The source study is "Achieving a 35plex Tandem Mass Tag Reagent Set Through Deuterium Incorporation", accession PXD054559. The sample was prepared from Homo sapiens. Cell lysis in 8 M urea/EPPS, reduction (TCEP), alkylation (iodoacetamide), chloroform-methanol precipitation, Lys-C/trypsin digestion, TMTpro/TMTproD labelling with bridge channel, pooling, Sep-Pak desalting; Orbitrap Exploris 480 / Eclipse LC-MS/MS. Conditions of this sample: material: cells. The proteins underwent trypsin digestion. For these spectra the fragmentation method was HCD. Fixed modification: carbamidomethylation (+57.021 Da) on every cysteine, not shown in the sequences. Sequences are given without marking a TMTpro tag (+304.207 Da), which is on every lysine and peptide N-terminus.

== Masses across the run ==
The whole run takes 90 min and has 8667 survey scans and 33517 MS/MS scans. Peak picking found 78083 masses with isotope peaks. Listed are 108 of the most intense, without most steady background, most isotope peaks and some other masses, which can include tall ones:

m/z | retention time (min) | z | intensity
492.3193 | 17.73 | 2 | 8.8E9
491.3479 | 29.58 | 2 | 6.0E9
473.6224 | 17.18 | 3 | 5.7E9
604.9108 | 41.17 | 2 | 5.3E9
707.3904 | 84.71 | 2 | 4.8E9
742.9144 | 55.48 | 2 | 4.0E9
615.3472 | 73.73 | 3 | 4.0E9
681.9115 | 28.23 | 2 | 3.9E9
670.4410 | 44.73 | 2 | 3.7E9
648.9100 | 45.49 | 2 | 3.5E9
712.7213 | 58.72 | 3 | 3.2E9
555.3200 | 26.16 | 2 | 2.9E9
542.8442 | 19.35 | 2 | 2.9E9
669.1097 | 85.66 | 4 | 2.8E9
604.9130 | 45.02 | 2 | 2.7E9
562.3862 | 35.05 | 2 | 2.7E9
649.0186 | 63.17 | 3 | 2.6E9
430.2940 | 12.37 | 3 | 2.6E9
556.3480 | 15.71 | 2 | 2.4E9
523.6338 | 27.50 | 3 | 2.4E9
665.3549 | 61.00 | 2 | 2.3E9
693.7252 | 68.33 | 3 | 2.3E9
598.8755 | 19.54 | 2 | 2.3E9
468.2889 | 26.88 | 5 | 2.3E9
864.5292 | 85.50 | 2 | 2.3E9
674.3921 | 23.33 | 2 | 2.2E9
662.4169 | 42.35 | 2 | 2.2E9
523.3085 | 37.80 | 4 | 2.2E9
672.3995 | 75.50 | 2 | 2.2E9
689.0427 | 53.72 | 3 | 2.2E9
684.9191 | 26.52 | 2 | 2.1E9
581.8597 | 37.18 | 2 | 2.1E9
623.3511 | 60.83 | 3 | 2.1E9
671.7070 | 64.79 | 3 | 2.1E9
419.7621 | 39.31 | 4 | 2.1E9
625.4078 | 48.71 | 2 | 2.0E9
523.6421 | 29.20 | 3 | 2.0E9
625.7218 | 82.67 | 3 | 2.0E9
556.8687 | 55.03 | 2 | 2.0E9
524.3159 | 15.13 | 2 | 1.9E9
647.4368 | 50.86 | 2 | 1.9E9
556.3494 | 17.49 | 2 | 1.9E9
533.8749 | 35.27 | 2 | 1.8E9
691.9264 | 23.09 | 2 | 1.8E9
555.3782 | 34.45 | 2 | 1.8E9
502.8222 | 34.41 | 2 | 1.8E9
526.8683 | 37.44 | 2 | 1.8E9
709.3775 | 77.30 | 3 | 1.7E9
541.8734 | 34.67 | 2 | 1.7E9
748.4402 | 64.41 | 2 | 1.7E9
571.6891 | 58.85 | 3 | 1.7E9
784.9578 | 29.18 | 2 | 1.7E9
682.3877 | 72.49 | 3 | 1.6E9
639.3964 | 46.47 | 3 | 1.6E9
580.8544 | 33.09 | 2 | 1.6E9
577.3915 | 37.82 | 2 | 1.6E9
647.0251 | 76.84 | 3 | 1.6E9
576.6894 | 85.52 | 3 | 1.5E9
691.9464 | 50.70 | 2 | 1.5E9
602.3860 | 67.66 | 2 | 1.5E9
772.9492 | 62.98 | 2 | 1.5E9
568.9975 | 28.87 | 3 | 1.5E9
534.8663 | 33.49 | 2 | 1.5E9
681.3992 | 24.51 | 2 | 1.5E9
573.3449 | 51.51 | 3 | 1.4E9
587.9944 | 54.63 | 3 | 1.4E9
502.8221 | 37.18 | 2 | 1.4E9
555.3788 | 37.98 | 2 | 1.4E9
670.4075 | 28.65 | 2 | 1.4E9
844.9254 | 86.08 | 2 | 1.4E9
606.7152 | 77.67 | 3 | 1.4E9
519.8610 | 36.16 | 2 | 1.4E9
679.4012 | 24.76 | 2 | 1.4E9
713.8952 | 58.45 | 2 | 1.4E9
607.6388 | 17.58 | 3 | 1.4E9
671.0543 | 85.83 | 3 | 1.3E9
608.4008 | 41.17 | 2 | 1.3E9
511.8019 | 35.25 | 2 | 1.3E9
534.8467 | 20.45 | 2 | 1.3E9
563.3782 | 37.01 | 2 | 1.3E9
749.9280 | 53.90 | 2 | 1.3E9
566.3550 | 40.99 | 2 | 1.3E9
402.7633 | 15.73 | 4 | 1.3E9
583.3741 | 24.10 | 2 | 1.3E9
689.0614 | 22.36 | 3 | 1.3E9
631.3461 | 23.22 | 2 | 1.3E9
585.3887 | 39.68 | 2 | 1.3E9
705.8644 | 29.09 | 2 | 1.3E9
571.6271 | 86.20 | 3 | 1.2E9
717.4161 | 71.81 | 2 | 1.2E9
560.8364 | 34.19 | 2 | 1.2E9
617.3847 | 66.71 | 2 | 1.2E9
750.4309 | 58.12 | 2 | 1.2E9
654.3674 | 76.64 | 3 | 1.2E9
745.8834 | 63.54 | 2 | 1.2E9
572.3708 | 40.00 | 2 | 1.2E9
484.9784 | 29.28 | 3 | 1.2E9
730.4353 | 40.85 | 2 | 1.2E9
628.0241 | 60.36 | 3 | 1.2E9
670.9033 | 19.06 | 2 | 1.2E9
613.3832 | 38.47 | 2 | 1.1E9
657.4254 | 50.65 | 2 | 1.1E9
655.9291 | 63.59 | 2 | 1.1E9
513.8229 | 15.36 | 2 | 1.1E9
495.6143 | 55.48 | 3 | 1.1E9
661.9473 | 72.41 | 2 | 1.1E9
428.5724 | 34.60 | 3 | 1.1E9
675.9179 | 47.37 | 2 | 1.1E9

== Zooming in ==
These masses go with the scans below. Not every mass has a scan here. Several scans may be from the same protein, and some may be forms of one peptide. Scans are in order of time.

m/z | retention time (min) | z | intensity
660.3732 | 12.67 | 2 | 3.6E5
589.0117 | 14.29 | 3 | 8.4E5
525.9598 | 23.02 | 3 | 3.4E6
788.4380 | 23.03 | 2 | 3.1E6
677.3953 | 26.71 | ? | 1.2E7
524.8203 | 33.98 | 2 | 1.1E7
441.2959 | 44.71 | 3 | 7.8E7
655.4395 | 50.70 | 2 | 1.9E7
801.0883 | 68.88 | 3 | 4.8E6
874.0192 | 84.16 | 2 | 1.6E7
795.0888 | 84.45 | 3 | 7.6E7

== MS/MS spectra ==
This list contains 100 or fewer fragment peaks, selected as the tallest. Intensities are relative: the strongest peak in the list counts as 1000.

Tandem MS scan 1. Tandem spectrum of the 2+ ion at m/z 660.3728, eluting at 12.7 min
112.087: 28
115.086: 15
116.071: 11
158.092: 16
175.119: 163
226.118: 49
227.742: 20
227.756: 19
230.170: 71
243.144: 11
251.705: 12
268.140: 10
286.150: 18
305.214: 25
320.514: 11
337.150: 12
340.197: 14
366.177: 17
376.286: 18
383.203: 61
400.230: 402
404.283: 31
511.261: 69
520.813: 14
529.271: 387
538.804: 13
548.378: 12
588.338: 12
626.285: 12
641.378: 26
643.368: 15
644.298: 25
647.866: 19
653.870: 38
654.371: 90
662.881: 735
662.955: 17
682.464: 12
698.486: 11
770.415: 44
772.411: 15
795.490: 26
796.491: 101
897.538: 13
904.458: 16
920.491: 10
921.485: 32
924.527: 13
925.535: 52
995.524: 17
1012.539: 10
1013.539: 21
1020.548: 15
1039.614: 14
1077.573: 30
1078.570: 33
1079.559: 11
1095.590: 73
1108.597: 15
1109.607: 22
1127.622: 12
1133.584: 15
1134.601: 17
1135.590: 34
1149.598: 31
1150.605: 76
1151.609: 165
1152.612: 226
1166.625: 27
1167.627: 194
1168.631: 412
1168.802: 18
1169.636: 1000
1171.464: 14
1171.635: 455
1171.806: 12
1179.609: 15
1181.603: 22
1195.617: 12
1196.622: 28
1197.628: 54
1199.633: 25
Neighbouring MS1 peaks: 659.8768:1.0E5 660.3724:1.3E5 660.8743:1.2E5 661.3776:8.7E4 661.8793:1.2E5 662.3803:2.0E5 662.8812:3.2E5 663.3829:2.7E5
Top candidate: none found

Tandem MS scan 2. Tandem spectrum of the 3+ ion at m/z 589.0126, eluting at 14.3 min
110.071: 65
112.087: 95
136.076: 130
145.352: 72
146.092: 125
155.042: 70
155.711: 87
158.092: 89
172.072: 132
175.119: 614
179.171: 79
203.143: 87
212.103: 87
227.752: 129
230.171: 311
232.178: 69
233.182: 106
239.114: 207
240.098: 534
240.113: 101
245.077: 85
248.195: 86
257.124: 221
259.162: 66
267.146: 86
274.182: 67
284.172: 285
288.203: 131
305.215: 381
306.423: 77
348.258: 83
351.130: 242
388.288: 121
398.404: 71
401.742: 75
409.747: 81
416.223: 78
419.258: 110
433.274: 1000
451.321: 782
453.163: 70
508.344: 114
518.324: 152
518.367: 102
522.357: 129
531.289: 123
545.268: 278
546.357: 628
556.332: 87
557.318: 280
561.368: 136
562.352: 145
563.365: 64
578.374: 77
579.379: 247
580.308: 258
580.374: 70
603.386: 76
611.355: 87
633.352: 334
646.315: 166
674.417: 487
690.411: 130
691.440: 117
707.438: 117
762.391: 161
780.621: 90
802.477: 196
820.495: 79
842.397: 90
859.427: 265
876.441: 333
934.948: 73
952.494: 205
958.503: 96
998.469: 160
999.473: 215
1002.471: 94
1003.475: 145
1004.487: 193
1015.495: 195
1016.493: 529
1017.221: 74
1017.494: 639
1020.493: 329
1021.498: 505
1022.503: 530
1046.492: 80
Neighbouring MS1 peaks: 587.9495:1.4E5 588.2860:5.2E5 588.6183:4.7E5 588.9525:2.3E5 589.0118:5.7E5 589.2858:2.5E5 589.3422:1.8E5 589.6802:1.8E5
Top candidate: QLQQQQQQK (almost certain, 99%)
From: Zinc finger homeobox protein 3 (ZFHX3, Q15911)
Peaks accounted for:
451.321: y1
579.379: y2
707.438: y3
433.274: b1
546.357: b2
674.417: b3
802.477: b4
561.368: y2-18
562.352: y2-17
690.411: y3-17
518.367: a2
305.215: tag ion

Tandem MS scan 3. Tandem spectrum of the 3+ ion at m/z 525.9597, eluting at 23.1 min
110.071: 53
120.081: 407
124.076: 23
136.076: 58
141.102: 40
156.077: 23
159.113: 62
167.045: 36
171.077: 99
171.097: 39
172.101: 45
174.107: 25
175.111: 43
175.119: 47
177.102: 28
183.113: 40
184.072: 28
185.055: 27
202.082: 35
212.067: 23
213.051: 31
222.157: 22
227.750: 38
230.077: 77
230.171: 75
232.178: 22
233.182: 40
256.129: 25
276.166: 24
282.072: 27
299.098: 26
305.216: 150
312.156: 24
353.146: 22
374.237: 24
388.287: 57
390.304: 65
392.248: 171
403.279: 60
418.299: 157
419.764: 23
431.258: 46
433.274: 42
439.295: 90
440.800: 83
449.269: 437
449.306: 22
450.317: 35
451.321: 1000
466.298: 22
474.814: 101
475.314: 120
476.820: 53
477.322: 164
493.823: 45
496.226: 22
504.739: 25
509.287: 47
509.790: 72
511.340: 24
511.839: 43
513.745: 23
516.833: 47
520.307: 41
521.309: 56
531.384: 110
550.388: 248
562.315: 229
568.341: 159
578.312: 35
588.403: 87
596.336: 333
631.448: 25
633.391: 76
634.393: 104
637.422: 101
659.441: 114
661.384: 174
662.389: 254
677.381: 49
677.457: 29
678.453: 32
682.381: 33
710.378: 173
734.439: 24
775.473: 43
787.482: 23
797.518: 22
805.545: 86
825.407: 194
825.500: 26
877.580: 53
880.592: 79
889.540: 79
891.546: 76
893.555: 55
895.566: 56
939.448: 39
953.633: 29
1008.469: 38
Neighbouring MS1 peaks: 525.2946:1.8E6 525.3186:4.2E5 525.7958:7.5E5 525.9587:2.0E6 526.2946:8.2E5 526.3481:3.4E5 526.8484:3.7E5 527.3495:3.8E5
Top candidate: SGFNDNSVK (almost certain, 99%)
From: 5'-3' exoribonuclease 1 (XRN1, Q8IZH2)
Peaks accounted for:
451.321: y1
550.388: y2
637.422: y3
392.248: b1
449.269: b2
596.336: b3
710.378: b4
825.407: b5
939.448: b6
734.439: y4-17
431.258: b2-18
1008.469: b7-18
568.341: a3
682.381: a4
184.072: NS-18 internal
202.082: NS internal
230.077: ND internal
120.081: imm. F
305.216: tag ion

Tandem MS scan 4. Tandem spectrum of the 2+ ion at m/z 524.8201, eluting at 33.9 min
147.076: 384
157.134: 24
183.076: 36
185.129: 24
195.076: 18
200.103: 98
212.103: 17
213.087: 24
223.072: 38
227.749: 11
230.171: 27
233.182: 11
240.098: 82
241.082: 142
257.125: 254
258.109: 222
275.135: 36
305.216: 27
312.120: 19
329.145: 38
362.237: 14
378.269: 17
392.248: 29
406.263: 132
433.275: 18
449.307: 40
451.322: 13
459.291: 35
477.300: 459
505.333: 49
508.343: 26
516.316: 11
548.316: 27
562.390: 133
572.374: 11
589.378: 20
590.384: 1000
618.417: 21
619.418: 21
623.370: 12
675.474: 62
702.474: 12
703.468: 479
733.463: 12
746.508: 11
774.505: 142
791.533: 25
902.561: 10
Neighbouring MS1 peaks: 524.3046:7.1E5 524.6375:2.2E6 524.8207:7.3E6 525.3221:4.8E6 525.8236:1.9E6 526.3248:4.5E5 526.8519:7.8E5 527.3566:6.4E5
Top candidate: TALLAQQ (almost certain, 99%)
From: Leucine-rich repeat flightless-interacting protein 2 (LRRFIP2, Q9Y608)
Peaks accounted for:
147.076: y1
275.135: y2
406.263: b1
477.300: b2
590.384: b3
703.468: b4
774.505: b5
902.561: b6
257.125: y2-18
258.109: y2-17
329.145: y3-17
459.291: b2-18
572.374: b3-18
378.269: a1
449.307: a2
562.390: a3
675.474: a4
746.508: a5
157.134: AL-28 internal
185.129: AL internal
200.103: AQ internal
305.216: tag ion

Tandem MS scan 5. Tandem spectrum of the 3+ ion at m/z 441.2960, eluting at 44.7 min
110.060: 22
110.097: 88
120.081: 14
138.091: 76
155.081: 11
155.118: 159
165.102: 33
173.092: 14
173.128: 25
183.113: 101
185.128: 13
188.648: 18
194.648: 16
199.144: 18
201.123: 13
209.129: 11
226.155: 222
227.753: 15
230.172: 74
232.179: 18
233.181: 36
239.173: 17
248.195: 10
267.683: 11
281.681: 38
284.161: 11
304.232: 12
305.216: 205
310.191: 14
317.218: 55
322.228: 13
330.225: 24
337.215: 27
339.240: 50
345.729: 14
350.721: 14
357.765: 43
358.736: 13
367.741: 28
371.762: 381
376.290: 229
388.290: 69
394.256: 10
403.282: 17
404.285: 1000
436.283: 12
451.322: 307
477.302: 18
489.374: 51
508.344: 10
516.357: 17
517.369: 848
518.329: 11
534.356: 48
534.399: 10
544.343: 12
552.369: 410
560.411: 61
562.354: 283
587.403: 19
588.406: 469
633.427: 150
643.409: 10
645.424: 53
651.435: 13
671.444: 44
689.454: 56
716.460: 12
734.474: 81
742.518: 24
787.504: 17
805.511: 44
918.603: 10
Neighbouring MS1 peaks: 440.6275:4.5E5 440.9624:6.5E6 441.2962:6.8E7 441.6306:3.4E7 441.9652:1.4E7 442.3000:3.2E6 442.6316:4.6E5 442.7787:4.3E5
Top candidate: VLATT[Dehydrated]VK (highly likely, 85%); or something unlisted (less likely, 15%)
From: Inositol 1,4,5-trisphosphate-gated calcium channel ITPR2 (ITPR2, Q14571)
Peaks accounted for:
451.322: y1
633.427: y3
317.218: y3^2
734.474: y4
367.741: y4^2
805.511: y5
918.603: y6
404.285: b1
517.369: b2
588.406: b3
689.454: b4
716.460: y4-18
358.736: y4-18^2
787.504: y5-18
394.256: y5-18^2
671.444: b4-18
376.290: a1
489.374: a2
560.411: a3
155.081: AT-18 internal
155.118: T[Dehydrated]V-28 internal
165.102: T[Dehydrated]V-18 internal
173.092: AT internal
183.113: T[Dehydrated]V internal
185.128: LA internal
284.161: TT[Dehydrated]V internal
305.216: tag ion

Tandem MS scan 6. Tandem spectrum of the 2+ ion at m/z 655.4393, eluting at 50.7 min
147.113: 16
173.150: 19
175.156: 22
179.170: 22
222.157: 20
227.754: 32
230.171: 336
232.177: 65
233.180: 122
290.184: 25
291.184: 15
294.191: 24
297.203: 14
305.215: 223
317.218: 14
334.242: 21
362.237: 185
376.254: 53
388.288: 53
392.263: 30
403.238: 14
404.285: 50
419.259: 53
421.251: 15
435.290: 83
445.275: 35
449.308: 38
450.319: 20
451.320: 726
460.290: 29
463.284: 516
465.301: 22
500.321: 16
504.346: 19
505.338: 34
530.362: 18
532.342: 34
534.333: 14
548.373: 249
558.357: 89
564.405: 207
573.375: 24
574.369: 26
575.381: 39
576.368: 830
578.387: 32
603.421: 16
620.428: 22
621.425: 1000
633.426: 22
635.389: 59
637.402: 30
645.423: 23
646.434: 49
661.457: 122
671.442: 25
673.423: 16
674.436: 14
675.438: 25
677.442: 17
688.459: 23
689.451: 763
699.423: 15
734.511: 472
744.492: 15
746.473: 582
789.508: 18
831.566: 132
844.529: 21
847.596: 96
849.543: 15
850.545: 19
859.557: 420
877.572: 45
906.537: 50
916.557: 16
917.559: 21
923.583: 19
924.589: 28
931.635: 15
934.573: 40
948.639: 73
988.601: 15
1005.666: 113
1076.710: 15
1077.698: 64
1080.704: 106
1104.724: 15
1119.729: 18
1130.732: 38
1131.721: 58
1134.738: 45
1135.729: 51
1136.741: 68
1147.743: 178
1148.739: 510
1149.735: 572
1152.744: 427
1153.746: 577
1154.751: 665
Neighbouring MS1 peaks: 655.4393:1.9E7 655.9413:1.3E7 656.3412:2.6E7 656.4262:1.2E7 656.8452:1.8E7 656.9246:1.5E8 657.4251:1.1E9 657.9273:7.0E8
Top candidate: GTIIGIK (about even, 60%); or GTLLGLK (about even, 40%)
From: 5'-3' exoribonuclease 1 (XRN1, Q8IZH2) (or a close relative)
Peaks accounted for (top candidate):
451.320: y1
564.405: y2
621.425: y3
734.511: y4
847.596: y5
948.639: y6
362.237: b1
463.284: b2
576.368: b3
689.451: b4
746.473: b5
859.557: b6
445.275: b2-18
558.357: b3-18
671.442: b4-18
334.242: a1
435.290: a2
548.373: a3
661.457: a4
831.566: a6
646.434: p-18^2
305.215: tag ion

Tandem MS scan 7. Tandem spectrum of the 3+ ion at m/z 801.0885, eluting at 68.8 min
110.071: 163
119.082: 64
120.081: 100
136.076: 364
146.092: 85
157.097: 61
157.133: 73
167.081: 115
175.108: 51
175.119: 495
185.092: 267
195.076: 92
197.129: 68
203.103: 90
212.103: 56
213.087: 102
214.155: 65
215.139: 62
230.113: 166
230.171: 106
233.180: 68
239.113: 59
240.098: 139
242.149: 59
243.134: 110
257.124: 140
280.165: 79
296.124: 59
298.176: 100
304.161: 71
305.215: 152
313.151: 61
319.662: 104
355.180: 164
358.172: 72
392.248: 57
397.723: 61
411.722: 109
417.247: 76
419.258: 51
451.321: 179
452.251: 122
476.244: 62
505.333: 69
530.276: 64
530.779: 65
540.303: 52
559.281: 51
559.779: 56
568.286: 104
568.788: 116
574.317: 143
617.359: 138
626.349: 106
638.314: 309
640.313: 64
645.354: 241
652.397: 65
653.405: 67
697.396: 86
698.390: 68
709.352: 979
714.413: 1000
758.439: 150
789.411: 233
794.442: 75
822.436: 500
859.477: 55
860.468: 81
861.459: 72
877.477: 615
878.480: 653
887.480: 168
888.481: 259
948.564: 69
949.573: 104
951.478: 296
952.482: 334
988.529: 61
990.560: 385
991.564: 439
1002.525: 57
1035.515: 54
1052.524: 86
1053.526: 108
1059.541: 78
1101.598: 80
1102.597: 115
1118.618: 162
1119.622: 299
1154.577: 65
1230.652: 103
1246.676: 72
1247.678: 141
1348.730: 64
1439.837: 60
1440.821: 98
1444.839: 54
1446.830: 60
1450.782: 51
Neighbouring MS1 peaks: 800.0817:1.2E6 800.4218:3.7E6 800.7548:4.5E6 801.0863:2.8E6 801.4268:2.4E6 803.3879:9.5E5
Top candidate: M[Oxidation]GEAIETTQQLYPSLLER via the M+2 peak (almost certain, 98%)
From: Ran-binding protein 9 (RANBP9, Q96S59)
Peaks accounted for:
175.119: y1
304.161: y2
417.247: y3
617.359: y5
714.413: y6
877.477: y7
990.560: y8
1118.618: y9
1246.676: y10
789.411: y13^2
452.251: b1
638.314: b3
709.352: b4
822.436: b5
951.478: b6
1052.524: b7
1101.598: y9-17
574.317: b3-64
645.354: b4-64
758.439: b5-64
887.480: b6-64
988.529: b7-64
794.442: a5
157.097: PS-28 internal
167.081: PS-18 internal
175.108: TT-28 internal
185.092: PS internal
203.103: TT internal
212.103: TQ-18 internal
214.155: QL-28 internal
215.139: IE-28 internal
230.113: TQ internal
242.149: QL internal
243.134: IE internal
257.124: QQ internal
280.165: PSL-18 internal
298.176: PSL internal
358.172: TQQ internal
540.303: PSLLE internal
136.076: imm. Y
305.215: tag ion
878.480: y7+i
888.481: b6-64+i
952.482: b6+i
991.564: y8+i
1053.526: b7+i
1102.597: y9-17+i
1119.622: y9+i
1247.678: y10+i

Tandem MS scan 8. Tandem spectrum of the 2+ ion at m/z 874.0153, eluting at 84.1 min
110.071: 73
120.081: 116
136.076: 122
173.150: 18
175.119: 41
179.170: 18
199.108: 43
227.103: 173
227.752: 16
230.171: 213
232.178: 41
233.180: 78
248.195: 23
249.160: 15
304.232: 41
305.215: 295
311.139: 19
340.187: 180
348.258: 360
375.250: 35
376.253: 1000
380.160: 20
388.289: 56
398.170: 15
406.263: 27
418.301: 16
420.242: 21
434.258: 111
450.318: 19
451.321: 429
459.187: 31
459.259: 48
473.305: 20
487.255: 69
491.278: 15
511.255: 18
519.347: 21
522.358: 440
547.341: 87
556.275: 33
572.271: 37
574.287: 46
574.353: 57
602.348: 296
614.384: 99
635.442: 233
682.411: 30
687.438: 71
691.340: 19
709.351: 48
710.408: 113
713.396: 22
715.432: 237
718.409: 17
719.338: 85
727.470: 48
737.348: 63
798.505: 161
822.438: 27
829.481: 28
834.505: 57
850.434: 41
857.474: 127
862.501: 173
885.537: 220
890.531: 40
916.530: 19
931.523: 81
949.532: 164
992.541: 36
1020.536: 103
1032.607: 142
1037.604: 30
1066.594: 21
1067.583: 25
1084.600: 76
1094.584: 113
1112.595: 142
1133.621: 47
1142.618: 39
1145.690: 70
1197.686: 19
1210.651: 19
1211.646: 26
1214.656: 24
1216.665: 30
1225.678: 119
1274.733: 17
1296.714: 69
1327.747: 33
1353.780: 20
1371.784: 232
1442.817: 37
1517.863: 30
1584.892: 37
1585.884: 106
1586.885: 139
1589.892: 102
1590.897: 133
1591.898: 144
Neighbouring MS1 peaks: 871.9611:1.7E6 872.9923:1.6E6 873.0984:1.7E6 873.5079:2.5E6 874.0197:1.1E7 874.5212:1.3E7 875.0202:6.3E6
Top candidate: APELFSYIAK (almost certain, 99%)
From: 5'-3' exoribonuclease 1 (XRN1, Q8IZH2)
Peaks accounted for:
451.321: y1
522.358: y2
635.442: y3
798.505: y4
885.537: y5
1032.607: y6
1145.690: y7
1274.733: y8
1371.784: y9
376.253: b1
473.305: b2
602.348: b3
715.432: b4
862.501: b5
949.532: b6
1112.595: b7
1225.678: b8
1296.714: b9
1353.780: y9-18
931.523: b6-18
1094.584: b7-18
348.258: a1
574.353: a3
687.438: a4
834.505: a5
1084.600: a7
1197.686: a8
199.108: PE-28 internal
227.103: PE internal
340.187: PEL internal
380.160: FSY-18 internal
398.170: FSY internal
487.255: PELF internal
511.255: LFSY internal
574.287: PELFS internal
737.348: PELFSY internal
120.081: imm. F
136.076: imm. Y
305.215: tag ion

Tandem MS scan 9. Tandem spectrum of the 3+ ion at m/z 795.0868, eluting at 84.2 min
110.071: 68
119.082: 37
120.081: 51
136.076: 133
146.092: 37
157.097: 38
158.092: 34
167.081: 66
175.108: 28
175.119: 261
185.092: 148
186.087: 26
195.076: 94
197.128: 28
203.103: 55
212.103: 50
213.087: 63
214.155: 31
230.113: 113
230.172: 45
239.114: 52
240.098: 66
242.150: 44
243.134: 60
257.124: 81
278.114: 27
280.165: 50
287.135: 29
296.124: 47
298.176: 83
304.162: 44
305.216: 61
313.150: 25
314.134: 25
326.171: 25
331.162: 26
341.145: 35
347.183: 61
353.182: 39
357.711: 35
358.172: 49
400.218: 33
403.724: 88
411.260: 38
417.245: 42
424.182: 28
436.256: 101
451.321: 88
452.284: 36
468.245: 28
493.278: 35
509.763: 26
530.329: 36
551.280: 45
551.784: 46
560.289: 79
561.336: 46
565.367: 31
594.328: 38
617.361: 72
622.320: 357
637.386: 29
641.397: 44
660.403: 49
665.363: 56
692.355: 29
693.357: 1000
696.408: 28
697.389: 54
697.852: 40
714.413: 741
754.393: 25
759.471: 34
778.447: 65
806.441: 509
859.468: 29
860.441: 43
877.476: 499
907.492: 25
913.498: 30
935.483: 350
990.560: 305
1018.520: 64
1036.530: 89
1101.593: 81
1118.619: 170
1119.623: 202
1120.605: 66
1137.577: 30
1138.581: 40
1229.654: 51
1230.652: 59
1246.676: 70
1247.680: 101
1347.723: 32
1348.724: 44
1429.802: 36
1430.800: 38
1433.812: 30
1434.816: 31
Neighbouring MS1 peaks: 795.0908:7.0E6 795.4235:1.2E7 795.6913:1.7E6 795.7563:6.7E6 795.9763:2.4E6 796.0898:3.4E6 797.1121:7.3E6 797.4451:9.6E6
Top candidate: MGEAIETTQQLYPSLLER (almost certain, 99%)
From: Ran-binding protein 9 (RANBP9, Q96S59)
Peaks accounted for:
175.119: y1
304.162: y2
417.245: y3
530.329: y4
617.361: y5
714.413: y6
357.711: y6^2
877.476: y7
990.560: y8
1118.619: y9
1246.676: y10
1347.723: y11
436.256: b1
493.278: b2
622.320: b3
693.357: b4
806.441: b5
935.483: b6
1036.530: b7
1137.577: b8
158.092: y1-17
287.135: y2-17
400.218: y3-17
696.408: y6-18
697.389: y6-17
859.468: y7-18
1101.593: y9-17
1229.654: y10-17
665.363: y11-18^2
1018.520: b7-18
594.328: a3
778.447: a5
907.492: a6
157.097: PS-28 internal
167.081: PS-18 internal
175.108: TT-28 internal
185.092: PS internal
203.103: TT internal
212.103: TQ-18 internal
214.155: QL-28 internal
230.113: TQ internal
242.150: QL internal
243.134: IE internal
257.124: QQ internal
280.165: PSL-18 internal
298.176: PSL internal
313.150: TTQ-18 internal
331.162: TTQ internal
358.172: TQQ internal
411.260: PSLL internal
136.076: imm. Y
305.216: tag ion
1119.623: y9+i
1138.581: b8+i
1230.652: y10-17+i
1247.680: y10+i
1348.724: y11+i

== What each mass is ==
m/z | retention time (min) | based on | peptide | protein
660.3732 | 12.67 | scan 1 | unassigned | -
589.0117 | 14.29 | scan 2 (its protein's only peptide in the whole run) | QLQQQQQQK | ZFHX3 (rests on one peptide)
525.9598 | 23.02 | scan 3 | SGFNDNSVK | XRN1
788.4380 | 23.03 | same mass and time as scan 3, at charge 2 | SGFNDNSVK | XRN1
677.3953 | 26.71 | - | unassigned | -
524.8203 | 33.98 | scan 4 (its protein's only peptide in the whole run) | TALLAQQ | LRRFIP2 (rests on one peptide)
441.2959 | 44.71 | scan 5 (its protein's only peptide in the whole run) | VLATT[Dehydrated]VK | ITPR2 (rests on one peptide)
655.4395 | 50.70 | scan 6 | GTIIGIK (I or L uncertain) | XRN1 (or a close relative)
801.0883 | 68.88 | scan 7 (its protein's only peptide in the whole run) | M[Oxidation]GEAIETTQQLYPSLLER via the M+2 peak | RANBP9 (rests on one peptide)
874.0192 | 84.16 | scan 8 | APELFSYIAK | XRN1
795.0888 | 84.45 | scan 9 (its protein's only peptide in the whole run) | MGEAIETTQQLYPSLLER | RANBP9 (rests on one peptide)

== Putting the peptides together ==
- Scans 3, 6 and 8: 3 peptides of 5'-3' exoribonuclease 1 (XRN1, Q8IZH2). These scans cover residues 994-1003, 1124-1130 and 1273-1281 of its 1706 residues. 1 of the peptides could also come from a close relative.